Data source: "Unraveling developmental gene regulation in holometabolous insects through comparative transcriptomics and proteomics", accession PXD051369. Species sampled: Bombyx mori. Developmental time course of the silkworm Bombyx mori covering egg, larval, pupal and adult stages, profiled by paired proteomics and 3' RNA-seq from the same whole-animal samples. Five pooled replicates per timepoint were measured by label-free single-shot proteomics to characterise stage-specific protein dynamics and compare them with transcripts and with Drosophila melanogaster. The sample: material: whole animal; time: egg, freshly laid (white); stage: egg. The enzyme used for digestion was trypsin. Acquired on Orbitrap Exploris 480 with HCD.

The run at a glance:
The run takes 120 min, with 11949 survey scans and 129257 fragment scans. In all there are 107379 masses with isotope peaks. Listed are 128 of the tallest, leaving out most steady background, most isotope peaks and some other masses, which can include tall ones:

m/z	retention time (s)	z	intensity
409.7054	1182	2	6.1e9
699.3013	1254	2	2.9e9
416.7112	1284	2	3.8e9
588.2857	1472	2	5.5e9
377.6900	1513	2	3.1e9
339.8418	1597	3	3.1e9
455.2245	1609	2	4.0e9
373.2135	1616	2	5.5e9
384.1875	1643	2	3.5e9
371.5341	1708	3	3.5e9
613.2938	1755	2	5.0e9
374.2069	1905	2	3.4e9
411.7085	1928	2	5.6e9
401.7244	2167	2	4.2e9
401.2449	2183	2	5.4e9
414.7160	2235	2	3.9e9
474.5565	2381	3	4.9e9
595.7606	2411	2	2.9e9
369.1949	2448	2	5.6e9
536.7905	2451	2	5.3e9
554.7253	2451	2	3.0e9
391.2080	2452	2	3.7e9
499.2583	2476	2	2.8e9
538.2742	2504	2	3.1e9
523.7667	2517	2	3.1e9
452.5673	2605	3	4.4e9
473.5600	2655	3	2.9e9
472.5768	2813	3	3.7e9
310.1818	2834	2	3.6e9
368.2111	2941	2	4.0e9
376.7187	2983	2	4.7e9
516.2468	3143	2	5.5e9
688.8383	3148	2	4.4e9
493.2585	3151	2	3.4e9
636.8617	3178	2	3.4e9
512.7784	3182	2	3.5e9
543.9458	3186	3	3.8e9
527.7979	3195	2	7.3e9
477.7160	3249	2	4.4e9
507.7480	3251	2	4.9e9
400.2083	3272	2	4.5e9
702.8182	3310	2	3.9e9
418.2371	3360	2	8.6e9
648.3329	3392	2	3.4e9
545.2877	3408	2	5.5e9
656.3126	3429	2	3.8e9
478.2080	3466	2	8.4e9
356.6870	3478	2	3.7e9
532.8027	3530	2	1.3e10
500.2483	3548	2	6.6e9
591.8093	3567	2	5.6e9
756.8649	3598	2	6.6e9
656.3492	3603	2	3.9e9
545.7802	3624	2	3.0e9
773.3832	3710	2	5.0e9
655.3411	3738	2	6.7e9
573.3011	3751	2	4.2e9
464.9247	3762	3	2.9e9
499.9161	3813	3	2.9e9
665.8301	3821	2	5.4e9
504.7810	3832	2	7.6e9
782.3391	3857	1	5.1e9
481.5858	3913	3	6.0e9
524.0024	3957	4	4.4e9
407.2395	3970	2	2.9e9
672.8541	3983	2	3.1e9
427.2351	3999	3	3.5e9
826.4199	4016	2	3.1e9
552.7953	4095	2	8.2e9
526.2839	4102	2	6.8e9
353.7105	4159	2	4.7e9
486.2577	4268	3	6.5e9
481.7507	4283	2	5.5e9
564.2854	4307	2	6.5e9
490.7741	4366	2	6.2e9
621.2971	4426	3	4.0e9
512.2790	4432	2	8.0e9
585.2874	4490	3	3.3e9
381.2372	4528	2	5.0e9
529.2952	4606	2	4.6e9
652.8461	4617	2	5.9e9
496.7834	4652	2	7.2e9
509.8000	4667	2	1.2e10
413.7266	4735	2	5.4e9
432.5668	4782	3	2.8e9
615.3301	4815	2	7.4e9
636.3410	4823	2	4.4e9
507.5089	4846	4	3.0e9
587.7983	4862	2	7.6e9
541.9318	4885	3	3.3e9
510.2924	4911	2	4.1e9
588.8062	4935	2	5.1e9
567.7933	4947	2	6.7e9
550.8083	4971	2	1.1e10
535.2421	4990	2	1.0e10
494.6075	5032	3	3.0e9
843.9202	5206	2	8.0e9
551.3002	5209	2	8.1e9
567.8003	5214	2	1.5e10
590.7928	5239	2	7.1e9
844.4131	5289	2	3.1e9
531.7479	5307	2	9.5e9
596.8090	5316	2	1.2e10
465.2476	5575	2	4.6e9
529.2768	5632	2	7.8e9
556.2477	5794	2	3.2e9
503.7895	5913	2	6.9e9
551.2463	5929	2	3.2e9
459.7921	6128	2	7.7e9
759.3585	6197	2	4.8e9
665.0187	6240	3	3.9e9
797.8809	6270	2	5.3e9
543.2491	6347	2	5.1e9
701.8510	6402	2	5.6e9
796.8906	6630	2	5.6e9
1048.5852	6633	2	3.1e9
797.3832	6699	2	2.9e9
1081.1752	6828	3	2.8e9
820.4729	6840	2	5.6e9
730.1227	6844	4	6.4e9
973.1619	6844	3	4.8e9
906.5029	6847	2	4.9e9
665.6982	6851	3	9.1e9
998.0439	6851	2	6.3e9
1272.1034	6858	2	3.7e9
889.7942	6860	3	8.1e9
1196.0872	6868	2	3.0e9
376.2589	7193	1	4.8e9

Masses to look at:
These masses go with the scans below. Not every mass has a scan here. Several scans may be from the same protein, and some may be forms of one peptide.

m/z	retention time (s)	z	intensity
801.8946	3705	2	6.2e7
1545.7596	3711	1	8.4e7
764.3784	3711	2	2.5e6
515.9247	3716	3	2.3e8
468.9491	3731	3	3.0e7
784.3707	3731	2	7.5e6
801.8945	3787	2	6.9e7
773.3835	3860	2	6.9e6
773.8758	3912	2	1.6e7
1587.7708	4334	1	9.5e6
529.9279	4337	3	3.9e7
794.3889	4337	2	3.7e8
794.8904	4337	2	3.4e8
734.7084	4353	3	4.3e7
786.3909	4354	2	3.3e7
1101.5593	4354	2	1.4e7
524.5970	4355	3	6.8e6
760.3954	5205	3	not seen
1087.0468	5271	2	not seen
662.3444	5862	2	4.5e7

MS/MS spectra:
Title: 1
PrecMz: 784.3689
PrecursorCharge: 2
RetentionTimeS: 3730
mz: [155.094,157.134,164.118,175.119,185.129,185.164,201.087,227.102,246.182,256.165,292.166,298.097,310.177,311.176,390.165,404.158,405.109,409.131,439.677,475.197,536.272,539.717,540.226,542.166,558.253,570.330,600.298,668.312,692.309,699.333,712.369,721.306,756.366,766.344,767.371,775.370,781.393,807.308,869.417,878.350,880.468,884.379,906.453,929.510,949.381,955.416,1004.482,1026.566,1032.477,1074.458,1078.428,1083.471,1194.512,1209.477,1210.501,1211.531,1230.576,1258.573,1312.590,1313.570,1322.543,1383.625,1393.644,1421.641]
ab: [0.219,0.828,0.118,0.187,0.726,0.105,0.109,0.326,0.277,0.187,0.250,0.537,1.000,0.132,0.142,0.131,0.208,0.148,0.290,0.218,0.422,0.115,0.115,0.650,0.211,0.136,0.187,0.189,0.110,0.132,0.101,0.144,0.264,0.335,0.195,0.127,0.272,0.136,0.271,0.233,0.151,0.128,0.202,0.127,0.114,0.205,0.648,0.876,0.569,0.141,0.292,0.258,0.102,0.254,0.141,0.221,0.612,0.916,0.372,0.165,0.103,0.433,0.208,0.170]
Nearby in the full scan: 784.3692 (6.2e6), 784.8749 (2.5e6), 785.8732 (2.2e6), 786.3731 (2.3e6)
Best match: no reliable match

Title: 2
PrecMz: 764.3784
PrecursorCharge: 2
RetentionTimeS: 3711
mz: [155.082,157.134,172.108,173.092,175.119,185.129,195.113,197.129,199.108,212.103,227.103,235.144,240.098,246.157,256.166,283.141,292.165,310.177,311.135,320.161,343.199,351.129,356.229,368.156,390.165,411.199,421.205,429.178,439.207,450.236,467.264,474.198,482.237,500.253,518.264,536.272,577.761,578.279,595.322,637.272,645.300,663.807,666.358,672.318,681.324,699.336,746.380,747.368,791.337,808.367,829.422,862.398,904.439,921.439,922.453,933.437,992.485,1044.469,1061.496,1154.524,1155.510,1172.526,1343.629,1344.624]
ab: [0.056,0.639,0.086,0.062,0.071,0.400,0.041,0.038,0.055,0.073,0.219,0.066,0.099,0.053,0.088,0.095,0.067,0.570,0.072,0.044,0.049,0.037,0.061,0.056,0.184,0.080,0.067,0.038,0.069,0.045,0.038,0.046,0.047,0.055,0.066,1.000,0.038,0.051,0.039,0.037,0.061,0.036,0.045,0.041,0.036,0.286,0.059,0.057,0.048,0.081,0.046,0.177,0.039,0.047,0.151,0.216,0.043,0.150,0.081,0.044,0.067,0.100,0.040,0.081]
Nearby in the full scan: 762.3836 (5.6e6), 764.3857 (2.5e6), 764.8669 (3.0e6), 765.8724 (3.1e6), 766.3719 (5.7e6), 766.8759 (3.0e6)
Best match: ALAT[-18.0106]QQAYYPEYK (90%)
Source protein: Vitellogenin (VG, Q27309)
Fragment ions: 155.082 [AT[-18.0106] internal], 157.134 [a2], 185.129 [b2], 199.108 [PE-CO internal], 212.103 [T[-18.0106]Q internal], 227.103 [PE internal], 256.166 [b3], 283.141 [AT[-18.0106]Q internal], 292.165 [y2-H2O], 310.177 [y2], 390.165 [YPE internal], 411.199 [AT[-18.0106]QQ internal], 421.205 [y3-H2O], 450.236 [b5-NH3], 467.264 [b5], 518.264 [y4-H2O], 536.272 [y4], 595.322 [b6], 663.807 [y11-NH3++], 666.358 [b7], 672.318 [y11++], 681.324 [y5-H2O], 699.336 [y5], 829.422 [b8], 862.398 [y6], 933.437 [y7], 992.485 [b9], 1044.469 [y8-NH3], 1061.496 [y8], 1172.526 [y9-NH3], 1343.629 [y11]

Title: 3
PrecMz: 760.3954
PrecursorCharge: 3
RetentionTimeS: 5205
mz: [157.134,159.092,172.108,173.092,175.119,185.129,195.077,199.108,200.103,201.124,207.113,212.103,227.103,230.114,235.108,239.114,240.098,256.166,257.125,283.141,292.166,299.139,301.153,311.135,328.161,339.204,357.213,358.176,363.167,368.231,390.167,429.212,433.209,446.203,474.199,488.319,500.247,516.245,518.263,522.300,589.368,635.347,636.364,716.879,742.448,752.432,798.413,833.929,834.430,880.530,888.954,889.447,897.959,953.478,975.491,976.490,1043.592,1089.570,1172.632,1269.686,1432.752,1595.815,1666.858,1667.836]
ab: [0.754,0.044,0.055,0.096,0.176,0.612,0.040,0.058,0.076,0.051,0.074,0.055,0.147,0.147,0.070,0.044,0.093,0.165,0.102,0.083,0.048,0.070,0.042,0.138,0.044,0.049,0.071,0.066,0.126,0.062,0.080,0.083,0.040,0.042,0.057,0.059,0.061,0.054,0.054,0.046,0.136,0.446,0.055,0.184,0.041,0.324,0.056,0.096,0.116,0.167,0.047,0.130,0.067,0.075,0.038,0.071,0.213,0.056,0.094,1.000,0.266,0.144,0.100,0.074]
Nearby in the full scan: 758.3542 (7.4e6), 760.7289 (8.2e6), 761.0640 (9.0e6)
Best match: ALATQQAYYPEYKYTSILR (99%)
Source protein: Vitellogenin (VG, Q27309)
Fragment ions: 157.134 [a2], 172.108 [QA-CO internal], 173.092 [AT internal], 175.119 [y1], 185.129 [b2], 199.108 [PE-CO internal], 200.103 [QA internal], 201.124 [SI internal], 207.113 [AY-CO internal], 212.103 [TQ-H2O internal], 227.103 [PE internal], 230.114 [TQ internal], 235.108 [AY internal], 256.166 [b3], 257.125 [QQ internal], 283.141 [ATQ-H2O internal], 292.166 [YK internal], 301.153 [ATQ internal], 328.161 [QQA internal], 339.204 [b4-H2O], 357.213 [b4], 363.167 [QAY internal], 390.167 [YPE internal], 429.212 [ATQQ internal], 488.319 [y4], 518.263 [PEYK internal], 522.300 [y8++], 589.368 [y5], 635.347 [y10++], 716.879 [y11++], 752.432 [y6], 798.413 [y12++], 833.929 [y13++], 834.430 [y13++ 13C], 880.530 [y7], 888.954 [y14-H2O++], 889.447 [y14-NH3++], 897.959 [y14++], 953.478 [y15-NH3++], 1043.592 [y8], 1172.632 [y9], 1269.686 [y10], 1432.752 [y11], 1595.815 [y12], 1666.858 [y13]

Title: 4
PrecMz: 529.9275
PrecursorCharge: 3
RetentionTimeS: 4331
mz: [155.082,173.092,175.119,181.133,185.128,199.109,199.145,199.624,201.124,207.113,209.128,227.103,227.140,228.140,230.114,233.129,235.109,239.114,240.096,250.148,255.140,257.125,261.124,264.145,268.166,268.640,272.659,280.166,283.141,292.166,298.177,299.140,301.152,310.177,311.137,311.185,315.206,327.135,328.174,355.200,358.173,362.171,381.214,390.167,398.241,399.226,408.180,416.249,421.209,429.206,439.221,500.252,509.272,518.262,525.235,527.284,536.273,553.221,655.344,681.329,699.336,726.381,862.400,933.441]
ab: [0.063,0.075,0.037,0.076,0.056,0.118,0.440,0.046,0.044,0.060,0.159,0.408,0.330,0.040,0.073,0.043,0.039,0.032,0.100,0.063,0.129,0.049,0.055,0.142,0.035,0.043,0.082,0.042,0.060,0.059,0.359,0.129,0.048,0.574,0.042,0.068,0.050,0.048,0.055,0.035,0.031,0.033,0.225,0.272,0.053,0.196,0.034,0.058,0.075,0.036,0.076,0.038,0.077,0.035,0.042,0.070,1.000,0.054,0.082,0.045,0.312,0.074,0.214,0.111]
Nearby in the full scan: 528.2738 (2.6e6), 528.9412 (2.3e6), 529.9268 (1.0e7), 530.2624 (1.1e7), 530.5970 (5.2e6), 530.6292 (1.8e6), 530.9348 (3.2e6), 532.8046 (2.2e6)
Compared with scan 2, the neutral mass is about 60.02 Da heavier. Recurring here: scan 2's y2, y4, y5, y6 and y7. Shifted by that mass: that scan's b5 to 527.284, b6 to 655.344, b7 to 726.381.
Best match: [+42.0106]-ALATQQAYYPEYK (85%) or other (15%)
Source protein: Vitellogenin (VG, Q27309)
Fragment ions: 155.082 [AT-H2O internal], 173.092 [AT internal], 185.128 [LA internal], 199.109 [PE-CO internal], 199.145 [a2], 207.113 [AY-CO internal], 209.128 [b2-H2O], 227.103 [PE internal], 227.140 [b2], 230.114 [TQ internal], 233.129 [YP-CO internal], 235.109 [AY internal], 257.125 [QQ internal], 261.124 [YP internal], 268.640 [y4++], 280.166 [b3-H2O], 283.141 [ATQ-H2O internal], 292.166 [y2-H2O], 298.177 [b3], 299.140 [YY-CO internal], 301.152 [ATQ internal], 310.177 [y2], 327.135 [YY internal], 358.173 [TQQ internal], 381.214 [b4-H2O], 390.167 [YPE internal], 399.226 [b4], 421.209 [y3-H2O], 439.221 [y3], 509.272 [b5-H2O], 518.262 [y4-H2O], 527.284 [b5], 536.273 [y4], 655.344 [b6], 681.329 [y11++], 699.336 [y5], 726.381 [b7], 862.400 [y6], 933.441 [y7]

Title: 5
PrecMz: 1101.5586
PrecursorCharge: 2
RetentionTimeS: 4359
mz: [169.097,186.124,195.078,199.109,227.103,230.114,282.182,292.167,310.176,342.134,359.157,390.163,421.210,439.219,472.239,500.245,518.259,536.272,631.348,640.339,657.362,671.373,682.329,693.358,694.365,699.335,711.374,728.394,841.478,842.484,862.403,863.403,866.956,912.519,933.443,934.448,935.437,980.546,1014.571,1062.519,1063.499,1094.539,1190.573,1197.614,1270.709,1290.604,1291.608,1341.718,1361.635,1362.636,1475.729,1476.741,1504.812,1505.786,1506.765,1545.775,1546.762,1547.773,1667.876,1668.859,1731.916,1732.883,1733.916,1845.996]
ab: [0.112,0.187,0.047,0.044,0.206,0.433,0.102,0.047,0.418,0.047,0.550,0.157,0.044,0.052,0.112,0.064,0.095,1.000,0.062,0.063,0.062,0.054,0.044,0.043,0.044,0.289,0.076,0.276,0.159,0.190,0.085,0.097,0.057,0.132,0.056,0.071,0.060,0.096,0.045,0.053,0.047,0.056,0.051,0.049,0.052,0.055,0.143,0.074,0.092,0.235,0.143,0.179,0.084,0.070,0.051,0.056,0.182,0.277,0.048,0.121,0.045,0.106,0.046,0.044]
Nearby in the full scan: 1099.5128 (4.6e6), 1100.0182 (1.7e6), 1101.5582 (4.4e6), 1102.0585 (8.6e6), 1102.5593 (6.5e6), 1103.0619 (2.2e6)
Relative to scan 4, this peptide measures about 614.34 Da heavier. Shared peaks include scan 4's y2, y3, y4, y5, y6 and y7. Shifted by that mass: scan 4's b2 to 841.478 (b7 here), b3 to 912.519 (b8 here).
Best match: TQELK[+57.0215]ALATQQAYYPEYK (90%)
Source protein: Vitellogenin (VG, Q27309)
Fragment ions: 199.109 [PE-CO internal], 227.103 [PE internal], 230.114 [b2], 292.167 [y2-H2O], 310.176 [y2], 342.134 [b3-NH3], 359.157 [b3], 390.163 [YPE internal], 421.210 [y3-H2O], 439.219 [y3], 472.239 [b4], 518.259 [y4-H2O], 536.272 [y4], 657.362 [b5], 699.335 [y5], 711.374 [b6-NH3], 728.394 [b6], 841.478 [b7], 862.403 [y6], 912.519 [b8], 933.443 [y7], 1290.604 [y10], 1361.635 [y11], 1545.775 [y13]

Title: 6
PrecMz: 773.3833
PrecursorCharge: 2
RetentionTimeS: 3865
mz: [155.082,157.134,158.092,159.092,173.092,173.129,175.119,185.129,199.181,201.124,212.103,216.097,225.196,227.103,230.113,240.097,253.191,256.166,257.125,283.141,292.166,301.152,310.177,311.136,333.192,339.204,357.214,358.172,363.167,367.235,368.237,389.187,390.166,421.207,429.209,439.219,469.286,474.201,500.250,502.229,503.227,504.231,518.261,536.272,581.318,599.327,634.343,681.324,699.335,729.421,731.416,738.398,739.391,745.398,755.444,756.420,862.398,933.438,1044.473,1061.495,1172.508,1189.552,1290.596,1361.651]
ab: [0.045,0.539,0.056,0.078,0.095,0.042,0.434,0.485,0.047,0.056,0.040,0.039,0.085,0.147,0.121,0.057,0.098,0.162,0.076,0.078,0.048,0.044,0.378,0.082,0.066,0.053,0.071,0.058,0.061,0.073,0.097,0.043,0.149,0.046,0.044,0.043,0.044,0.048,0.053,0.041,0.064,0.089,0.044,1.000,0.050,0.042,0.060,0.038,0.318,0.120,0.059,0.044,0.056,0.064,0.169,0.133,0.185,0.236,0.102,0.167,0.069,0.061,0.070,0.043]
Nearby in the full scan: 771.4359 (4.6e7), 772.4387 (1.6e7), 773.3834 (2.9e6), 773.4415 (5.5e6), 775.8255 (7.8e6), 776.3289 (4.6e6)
Against scan 2, this peptide measures about 18.01 Da heavier. Recurring here: that scan's b2, b3, y2, y4, y5, y6, y7 and y8. Shifted by that mass, divided by the ion's charge: scan 2's y11 to 1361.651, y11++ to 681.324.
Best match: ALATQQAYYPEYK (99%)
Source protein: Vitellogenin (VG, Q27309)
Fragment ions: 155.082 [AT-H2O internal], 157.134 [a2], 173.092 [AT internal], 185.129 [b2], 212.103 [TQ-H2O internal], 227.103 [PE internal], 230.113 [TQ internal], 256.166 [b3], 257.125 [QQ internal], 283.141 [ATQ-H2O internal], 292.166 [y2-H2O], 301.152 [ATQ internal], 310.177 [y2], 339.204 [b4-H2O], 357.214 [b4], 358.172 [TQQ internal], 363.167 [QAY internal], 390.166 [YPE internal], 421.207 [y3-H2O], 429.209 [ATQQ internal], 439.219 [y3], 518.261 [y4-H2O], 536.272 [y4], 681.324 [y11++], 699.335 [y5], 862.398 [y6], 933.438 [y7], 1044.473 [y8-NH3], 1061.495 [y8], 1189.552 [y9], 1290.596 [y10], 1361.651 [y11]

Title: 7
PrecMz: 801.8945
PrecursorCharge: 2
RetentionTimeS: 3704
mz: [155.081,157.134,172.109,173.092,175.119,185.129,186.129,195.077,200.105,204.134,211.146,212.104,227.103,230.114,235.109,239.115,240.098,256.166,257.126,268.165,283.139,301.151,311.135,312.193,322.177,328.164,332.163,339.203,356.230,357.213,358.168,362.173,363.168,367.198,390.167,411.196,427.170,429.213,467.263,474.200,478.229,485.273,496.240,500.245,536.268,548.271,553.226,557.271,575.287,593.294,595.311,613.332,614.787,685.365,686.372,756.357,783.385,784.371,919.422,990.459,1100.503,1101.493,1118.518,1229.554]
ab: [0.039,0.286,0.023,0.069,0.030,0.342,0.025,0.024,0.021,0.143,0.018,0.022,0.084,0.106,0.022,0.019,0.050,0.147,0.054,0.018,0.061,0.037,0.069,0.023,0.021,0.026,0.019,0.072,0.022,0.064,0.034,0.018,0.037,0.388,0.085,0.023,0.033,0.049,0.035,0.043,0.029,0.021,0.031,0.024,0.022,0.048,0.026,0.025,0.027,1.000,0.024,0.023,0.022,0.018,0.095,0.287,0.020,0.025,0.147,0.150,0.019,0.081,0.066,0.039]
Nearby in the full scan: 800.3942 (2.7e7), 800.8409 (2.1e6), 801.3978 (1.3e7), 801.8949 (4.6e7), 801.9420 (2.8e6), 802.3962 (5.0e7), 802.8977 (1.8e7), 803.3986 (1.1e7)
Best match: unidentified

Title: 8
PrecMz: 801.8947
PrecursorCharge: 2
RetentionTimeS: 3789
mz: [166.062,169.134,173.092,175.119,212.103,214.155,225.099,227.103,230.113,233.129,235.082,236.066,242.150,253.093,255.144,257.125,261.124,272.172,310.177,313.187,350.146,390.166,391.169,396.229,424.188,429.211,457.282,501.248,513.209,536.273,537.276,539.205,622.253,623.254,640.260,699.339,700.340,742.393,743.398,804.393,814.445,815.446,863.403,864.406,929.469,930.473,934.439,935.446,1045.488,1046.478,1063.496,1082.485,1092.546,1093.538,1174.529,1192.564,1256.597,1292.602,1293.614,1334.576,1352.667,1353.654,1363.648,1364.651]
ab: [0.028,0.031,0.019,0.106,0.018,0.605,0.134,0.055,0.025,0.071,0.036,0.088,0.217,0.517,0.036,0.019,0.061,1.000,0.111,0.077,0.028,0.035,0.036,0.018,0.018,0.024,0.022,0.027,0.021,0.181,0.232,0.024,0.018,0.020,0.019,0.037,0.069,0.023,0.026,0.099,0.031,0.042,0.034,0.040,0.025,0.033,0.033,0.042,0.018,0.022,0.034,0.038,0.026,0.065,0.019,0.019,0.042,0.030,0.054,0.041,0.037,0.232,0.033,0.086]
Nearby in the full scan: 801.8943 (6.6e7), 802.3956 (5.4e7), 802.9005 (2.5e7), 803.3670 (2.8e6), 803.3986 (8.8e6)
Best match: [+57.0215]-ALATQQAYYPEYK (35%) or other (65%)
Source protein: Vitellogenin (VG, Q27309), if the peptide is right
Fragment ions: 214.155 [a2], 242.150 [b2], 310.177 [y2], 313.187 [b3], 390.166 [YPE internal], 396.229 [b4-H2O], 424.188 [YYP internal], 429.211 [ATQQ internal], 536.273 [y4], 699.339 [y5], 1293.614 [b11]

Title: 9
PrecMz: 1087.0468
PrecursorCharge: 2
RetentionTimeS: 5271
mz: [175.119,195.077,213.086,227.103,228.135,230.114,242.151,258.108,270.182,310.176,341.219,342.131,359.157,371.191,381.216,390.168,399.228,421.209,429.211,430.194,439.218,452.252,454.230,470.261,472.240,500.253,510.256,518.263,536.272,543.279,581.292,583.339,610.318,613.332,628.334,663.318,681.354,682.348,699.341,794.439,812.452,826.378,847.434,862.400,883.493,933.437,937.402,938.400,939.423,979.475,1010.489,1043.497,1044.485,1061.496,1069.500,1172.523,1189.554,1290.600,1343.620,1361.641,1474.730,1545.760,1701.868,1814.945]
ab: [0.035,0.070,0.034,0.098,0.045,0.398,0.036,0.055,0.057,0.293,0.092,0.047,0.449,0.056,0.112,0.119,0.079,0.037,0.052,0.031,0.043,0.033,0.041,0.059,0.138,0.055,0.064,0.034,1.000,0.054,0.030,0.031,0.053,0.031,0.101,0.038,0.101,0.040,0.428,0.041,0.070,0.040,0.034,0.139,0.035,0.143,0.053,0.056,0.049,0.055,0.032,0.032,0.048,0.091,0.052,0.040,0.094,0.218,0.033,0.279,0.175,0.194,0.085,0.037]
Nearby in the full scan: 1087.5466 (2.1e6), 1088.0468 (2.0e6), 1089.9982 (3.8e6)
Relative to scan 5, this peptide measures about 29.02 Da lighter. Recurring here: scan 5's y3, y4, y5, y6, y7, y10, y11 and y13. Moved by the same mass: that scan's b5 to 628.334, b7 to 812.452, b8 to 883.493.
Best match: TQELK[+27.9949]ALATQQAYYPEYK (90%)
Source protein: Vitellogenin (VG, Q27309)
Fragment ions: 213.086 [b2-NH3], 227.103 [PE internal], 228.135 [K[+27.9949]A internal], 230.114 [b2], 258.108 [QE internal], 270.182 [LK[+27.9949] internal], 310.176 [y2], 341.219 [LK[+27.9949]A internal], 342.131 [b3-NH3], 359.157 [b3], 371.191 [QEL internal], 390.168 [YPE internal], 421.209 [y3-H2O], 429.211 [ATQQ internal], 439.218 [y3], 454.230 [b4-H2O], 470.261 [ELK[+27.9949]A internal], 472.240 [b4], 518.263 [y4-H2O], 536.272 [y4], 610.318 [b5-H2O], 628.334 [b5], 681.354 [b6-H2O], 682.348 [b6-NH3], 699.341 [y5], 794.439 [b7-H2O], 812.452 [b7], 862.400 [y6], 883.493 [b8], 933.437 [y7], 1061.496 [y8], 1172.523 [y9-NH3], 1189.554 [y9], 1290.600 [y10], 1343.620 [y11-H2O], 1361.641 [y11], 1545.760 [y13], 1814.945 [y15]

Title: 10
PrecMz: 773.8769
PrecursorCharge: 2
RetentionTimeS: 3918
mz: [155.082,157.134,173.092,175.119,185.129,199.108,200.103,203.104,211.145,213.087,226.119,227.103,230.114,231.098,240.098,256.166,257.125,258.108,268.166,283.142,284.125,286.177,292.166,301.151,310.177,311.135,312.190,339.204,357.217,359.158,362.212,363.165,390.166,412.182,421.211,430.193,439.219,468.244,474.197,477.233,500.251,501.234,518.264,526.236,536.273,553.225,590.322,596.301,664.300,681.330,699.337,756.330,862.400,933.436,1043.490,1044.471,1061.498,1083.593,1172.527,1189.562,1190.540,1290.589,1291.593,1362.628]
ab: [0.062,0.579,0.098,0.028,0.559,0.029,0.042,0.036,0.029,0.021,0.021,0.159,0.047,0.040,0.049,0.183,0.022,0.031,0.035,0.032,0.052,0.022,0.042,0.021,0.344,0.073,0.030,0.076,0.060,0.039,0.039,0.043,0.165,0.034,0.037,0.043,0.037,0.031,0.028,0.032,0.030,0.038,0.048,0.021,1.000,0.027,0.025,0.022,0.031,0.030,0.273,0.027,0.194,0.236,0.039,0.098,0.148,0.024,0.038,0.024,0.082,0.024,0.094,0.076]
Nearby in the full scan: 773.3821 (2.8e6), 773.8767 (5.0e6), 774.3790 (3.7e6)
Against scan 6, this peptide measures about 0.99 Da heavier. The peaks in common include that scan's b4, y2, y3, y4, y5, y6, y7 and y8. Moved by the same mass: scan 6's y9 to 1190.540, y10 to 1291.593, y11 to 1362.628.
Best match: ALATQ[+0.9840]QAYYPEYK (99%)
Source protein: Vitellogenin (VG, Q27309)
Fragment ions: 155.082 [AT-H2O internal], 157.134 [a2], 173.092 [AT internal], 185.129 [b2], 199.108 [PE-CO internal], 200.103 [QA internal], 203.104 [TQ[+0.9840]-CO internal], 213.087 [TQ[+0.9840]-H2O internal], 227.103 [PE internal], 230.114 [Q[+0.9840]Q-CO internal], 231.098 [TQ[+0.9840] internal], 256.166 [b3], 258.108 [Q[+0.9840]Q internal], 268.166 [LAT-H2O internal], 286.177 [LAT internal], 292.166 [y2-H2O], 310.177 [y2], 339.204 [b4-H2O], 357.217 [b4], 359.158 [TQ[+0.9840]Q internal], 363.165 [QAY internal], 390.166 [YPE internal], 421.211 [y3-H2O], 430.193 [ATQ[+0.9840]Q internal], 439.219 [y3], 468.244 [b5-H2O], 518.264 [y4-H2O], 536.273 [y4], 596.301 [b6-H2O], 681.330 [y5-H2O], 699.337 [y5], 862.400 [y6], 933.436 [y7], 1043.490 [y8-H2O], 1044.471 [y8-NH3], 1061.498 [y8], 1172.527 [y9-H2O], 1190.540 [y9], 1291.593 [y10], 1362.628 [y11]

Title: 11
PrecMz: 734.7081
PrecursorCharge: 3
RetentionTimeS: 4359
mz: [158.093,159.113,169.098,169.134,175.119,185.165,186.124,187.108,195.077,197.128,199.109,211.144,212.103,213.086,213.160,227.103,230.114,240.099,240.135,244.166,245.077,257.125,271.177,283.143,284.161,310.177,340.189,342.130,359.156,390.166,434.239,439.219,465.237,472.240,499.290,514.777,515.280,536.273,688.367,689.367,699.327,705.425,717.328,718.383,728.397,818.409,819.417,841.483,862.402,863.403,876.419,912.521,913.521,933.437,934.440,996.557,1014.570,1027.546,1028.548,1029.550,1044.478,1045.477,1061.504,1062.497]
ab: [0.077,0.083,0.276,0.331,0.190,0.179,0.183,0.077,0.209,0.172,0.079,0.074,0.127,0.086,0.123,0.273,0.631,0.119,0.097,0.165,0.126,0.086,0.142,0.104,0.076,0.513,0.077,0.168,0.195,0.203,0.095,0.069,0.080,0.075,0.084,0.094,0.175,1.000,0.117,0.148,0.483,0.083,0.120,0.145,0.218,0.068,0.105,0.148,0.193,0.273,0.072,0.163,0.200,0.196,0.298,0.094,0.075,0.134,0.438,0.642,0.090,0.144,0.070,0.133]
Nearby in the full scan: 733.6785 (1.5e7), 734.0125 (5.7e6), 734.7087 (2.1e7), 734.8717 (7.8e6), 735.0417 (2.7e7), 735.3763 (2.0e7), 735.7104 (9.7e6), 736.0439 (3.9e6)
Same neutral mass as scan 5, at another charge and at about the same time. Shared peaks include scan 5's b6, b7, b8, y2, y3, y4, y6 and y7.
Best match: TQELK[+57.0215]ALATQQAYYPEYK (75%) or other (25%)
Source protein: Vitellogenin (VG, Q27309), if the peptide is right
Fragment ions: 212.103 [b2-H2O], 213.086 [b2-NH3], 230.114 [b2], 310.177 [y2], 342.130 [b3-NH3], 359.156 [b3], 390.166 [YPE internal], 439.219 [y3], 472.240 [b4], 499.290 [ELK[+57.0215]A internal], 536.273 [y4], 728.397 [b6], 841.483 [b7], 862.402 [y6], 912.521 [b8], 933.437 [y7], 1044.478 [y8-NH3], 1061.504 [y8]

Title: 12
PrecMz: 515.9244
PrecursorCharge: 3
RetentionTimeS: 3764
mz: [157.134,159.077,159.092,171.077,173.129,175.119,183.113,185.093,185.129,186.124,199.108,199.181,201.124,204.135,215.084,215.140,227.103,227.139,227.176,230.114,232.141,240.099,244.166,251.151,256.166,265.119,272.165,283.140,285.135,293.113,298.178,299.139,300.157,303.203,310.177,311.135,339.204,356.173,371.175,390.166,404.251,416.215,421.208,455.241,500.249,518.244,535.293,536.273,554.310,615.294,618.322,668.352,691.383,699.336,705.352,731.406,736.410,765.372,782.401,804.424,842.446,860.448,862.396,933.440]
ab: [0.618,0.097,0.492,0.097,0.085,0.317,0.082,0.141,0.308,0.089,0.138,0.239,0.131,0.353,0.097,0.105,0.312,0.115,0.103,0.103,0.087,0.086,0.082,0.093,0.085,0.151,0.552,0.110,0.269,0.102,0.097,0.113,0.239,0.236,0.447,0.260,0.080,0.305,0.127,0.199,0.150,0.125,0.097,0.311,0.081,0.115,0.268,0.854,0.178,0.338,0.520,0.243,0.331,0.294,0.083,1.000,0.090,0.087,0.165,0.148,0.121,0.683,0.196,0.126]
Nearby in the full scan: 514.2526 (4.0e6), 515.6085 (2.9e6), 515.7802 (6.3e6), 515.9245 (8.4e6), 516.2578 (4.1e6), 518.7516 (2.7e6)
The same neutral mass as scan 6, at another charge, but 2 min earlier. Recurring here: scan 6's b2, b3, y2, y4, y5, y6 and y7.
Best match: ALATQQAYYPEYK (99%)
Source protein: Vitellogenin (VG, Q27309)
Fragment ions: 157.134 [a2], 185.129 [b2], 256.166 [b3], 310.177 [y2], 339.204 [b4-H2O], 390.166 [YPE internal], 421.208 [y3-H2O], 536.273 [y4], 699.336 [y5], 862.396 [y6], 933.440 [y7]
Probable co-eluting peptide: FHAVVNNAGVMTVGK [z=3] - 204.135 [y2], 285.135 [b2], 303.203 [y3], 356.173 [b3], 404.251 [y4], 455.241 [b4], 535.293 [y5], 554.310 [b5], 668.352 [b6], 691.383 [y7], 782.401 [b7]

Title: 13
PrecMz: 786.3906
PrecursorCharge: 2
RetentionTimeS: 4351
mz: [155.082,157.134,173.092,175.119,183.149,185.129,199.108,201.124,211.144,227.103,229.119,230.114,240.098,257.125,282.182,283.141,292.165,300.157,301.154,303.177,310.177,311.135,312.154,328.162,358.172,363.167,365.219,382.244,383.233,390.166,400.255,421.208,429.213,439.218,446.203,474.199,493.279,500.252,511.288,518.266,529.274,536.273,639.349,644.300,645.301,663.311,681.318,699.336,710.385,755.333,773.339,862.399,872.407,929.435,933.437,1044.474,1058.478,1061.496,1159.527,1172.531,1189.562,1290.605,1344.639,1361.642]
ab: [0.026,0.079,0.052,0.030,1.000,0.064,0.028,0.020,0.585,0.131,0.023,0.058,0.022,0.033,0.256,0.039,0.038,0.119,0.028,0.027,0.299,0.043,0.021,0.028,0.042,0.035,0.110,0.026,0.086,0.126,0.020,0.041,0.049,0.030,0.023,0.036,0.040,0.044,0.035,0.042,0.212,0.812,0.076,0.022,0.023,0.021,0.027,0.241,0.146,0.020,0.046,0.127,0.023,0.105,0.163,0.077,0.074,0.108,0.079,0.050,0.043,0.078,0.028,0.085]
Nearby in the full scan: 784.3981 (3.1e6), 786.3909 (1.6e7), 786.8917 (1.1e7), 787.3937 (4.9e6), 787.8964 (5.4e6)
Relative to scan 6, this peptide measures about 26.01 Da heavier. Shared peaks include that scan's y5, y6, y7, y8, y9, y10, y11 and y11++. Shifted by that mass: that scan's b2 to 211.144, b3 to 282.182, b4 to 383.233.
Best match: [+26.0157]-ALATQQAYYPEYK (90%)
Source protein: Vitellogenin (VG, Q27309)
Fragment ions: 155.082 [AT-H2O internal], 157.134 [LA-CO internal], 173.092 [AT internal], 183.149 [a2], 185.129 [LA internal], 199.108 [PE-CO internal], 211.144 [b2], 227.103 [PE internal], 230.114 [TQ internal], 257.125 [QQ internal], 282.182 [b3], 292.165 [y2-H2O], 310.177 [y2], 328.162 [QQA internal], 358.172 [TQQ internal], 363.167 [QAY internal], 365.219 [b4-H2O], 383.233 [b4], 390.166 [YPE internal], 421.208 [y3-H2O], 429.213 [ATQQ internal], 439.218 [y3], 493.279 [b5-H2O], 511.288 [b5], 518.266 [y4-H2O], 536.273 [y4], 639.349 [b6], 681.318 [y11++], 699.336 [y5], 710.385 [b7], 862.399 [y6], 933.437 [y7], 1044.474 [y8-NH3], 1061.496 [y8], 1172.531 [y9-NH3], 1189.562 [y9], 1290.605 [y10], 1361.642 [y11]

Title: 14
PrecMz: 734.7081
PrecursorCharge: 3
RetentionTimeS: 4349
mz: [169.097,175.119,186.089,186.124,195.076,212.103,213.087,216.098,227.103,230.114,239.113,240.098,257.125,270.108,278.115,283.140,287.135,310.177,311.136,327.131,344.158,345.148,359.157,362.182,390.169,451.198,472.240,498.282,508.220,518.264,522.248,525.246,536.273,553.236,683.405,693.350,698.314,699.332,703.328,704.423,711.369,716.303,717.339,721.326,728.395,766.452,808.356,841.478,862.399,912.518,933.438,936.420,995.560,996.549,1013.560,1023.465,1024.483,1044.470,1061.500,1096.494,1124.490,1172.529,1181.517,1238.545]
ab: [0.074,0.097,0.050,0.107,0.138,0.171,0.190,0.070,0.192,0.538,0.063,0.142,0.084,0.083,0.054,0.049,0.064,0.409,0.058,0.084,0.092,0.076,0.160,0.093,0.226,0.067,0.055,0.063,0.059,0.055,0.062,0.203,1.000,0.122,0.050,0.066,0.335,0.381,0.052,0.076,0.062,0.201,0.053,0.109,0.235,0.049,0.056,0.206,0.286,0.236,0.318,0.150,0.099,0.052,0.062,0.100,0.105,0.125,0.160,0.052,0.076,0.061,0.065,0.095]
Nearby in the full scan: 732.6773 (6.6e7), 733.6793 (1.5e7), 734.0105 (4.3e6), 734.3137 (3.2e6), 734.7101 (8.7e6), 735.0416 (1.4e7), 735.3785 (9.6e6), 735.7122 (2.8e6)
The same neutral mass as scan 5, in a different charge state and at about the same time. Shared peaks include that scan's b6, b7, b8, y2, y4, y5, y6 and y7.
Best match: TQELK[+57.0215]ALATQQAYYPEYK (75%) or other (25%)
Source protein: Vitellogenin (VG, Q27309), if the peptide is right
Fragment ions: 212.103 [b2-H2O], 213.087 [b2-NH3], 227.103 [PE internal], 230.114 [b2], 257.125 [QQ internal], 310.177 [y2], 327.131 [YY internal], 359.157 [b3], 390.169 [YPE internal], 472.240 [b4], 498.282 [b9-H2O++], 518.264 [y4-H2O], 522.248 [y8-H2O++], 536.273 [y4], 699.332 [y5], 711.369 [b6-NH3], 728.395 [b6], 841.478 [b7], 862.399 [y6], 912.518 [b8], 933.438 [y7], 995.560 [b9-H2O], 996.549 [b9-NH3], 1013.560 [b9], 1044.470 [y8-NH3], 1061.500 [y8], 1172.529 [y9-NH3]

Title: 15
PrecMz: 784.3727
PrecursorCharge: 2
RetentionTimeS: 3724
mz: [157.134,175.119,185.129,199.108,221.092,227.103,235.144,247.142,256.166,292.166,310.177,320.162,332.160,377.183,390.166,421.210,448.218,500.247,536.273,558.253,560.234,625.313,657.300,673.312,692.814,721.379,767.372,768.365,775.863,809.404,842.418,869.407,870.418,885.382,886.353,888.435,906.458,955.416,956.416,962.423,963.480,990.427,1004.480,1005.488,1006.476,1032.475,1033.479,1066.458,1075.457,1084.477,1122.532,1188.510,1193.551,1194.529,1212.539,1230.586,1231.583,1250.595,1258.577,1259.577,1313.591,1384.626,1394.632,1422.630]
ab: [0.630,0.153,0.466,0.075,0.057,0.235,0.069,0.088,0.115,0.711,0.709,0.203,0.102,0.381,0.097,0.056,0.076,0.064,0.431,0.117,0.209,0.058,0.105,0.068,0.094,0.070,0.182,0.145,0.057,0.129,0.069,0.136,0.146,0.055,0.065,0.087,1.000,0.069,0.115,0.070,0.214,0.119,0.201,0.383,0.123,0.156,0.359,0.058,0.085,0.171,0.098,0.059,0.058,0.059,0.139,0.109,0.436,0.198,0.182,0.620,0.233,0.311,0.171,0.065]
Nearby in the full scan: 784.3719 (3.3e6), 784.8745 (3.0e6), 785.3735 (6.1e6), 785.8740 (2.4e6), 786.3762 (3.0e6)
Best match: none found

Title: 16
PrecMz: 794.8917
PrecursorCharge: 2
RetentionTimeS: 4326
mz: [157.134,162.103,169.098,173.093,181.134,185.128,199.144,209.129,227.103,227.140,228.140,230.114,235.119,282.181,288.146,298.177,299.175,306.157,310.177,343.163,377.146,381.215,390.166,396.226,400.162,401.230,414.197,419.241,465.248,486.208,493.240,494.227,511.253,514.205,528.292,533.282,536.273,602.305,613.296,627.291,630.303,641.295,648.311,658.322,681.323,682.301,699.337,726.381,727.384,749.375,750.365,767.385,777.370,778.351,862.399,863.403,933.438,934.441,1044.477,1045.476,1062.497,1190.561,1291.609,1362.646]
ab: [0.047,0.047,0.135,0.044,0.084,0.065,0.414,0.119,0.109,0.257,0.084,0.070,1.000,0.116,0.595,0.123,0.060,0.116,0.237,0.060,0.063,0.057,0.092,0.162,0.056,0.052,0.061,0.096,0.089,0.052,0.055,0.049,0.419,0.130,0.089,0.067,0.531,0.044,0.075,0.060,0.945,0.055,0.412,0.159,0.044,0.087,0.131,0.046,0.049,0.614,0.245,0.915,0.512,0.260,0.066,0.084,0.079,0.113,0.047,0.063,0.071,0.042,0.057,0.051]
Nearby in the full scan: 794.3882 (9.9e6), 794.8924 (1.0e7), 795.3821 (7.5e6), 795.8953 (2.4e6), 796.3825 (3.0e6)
Relative to scan 6, the neutral mass is about 43.02 Da heavier. Recurring here: scan 6's y2, y4, y5, y6, y7 and y11++. Shifted by that mass: scan 6's b3 to 299.175.
Best match: [+43.0058]-ALATQQAYYPEYK (80%) or other (20%)
Source protein: Vitellogenin (VG, Q27309), if the peptide is right
Fragment ions: 299.175 [b3], 310.177 [y2], 511.253 [b5-NH3], 536.273 [y4], 681.323 [y11++], 699.337 [y5], 862.399 [y6], 933.438 [y7], 1044.477 [y8-NH3]

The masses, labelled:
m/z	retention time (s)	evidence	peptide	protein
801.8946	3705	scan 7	no label	-
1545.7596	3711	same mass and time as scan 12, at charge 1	ALATQQAYYPEYK	VG
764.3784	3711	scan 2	ALAT[-18.0106]QQAYYPEYK	VG
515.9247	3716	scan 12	ALATQQAYYPEYK	VG
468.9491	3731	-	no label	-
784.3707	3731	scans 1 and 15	no label	-
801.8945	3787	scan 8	[+57.0215]-ALATQQAYYPEYK (only a guess)	VG, if the peptide is right
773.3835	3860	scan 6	ALATQQAYYPEYK	VG
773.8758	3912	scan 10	ALATQ[+0.9840]QAYYPEYK	VG
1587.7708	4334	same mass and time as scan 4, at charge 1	[+42.0106]-ALATQQAYYPEYK	VG
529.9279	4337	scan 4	[+42.0106]-ALATQQAYYPEYK	VG
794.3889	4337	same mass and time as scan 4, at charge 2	[+42.0106]-ALATQQAYYPEYK	VG
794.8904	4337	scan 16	[+43.0058]-ALATQQAYYPEYK (uncertain)	VG, if the peptide is right
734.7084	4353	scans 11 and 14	TQELK[+57.0215]ALATQQAYYPEYK (uncertain)	VG, if the peptide is right
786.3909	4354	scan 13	[+26.0157]-ALATQQAYYPEYK	VG
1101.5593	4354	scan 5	TQELK[+57.0215]ALATQQAYYPEYK	VG
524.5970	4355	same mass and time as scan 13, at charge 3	[+26.0157]-ALATQQAYYPEYK	VG
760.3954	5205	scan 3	ALATQQAYYPEYKYTSILR	VG
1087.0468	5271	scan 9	TQELK[+27.9949]ALATQQAYYPEYK	VG
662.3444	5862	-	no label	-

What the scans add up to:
- Scans 2, 3, 4, 5, 6, 9, 10, 12 and 13: 3 peptides of Vitellogenin (VG, Q27309). These scans cover residues 1641-1664 of its 1782 residues. Scans 8, 11, 14 and 16 may belong here too.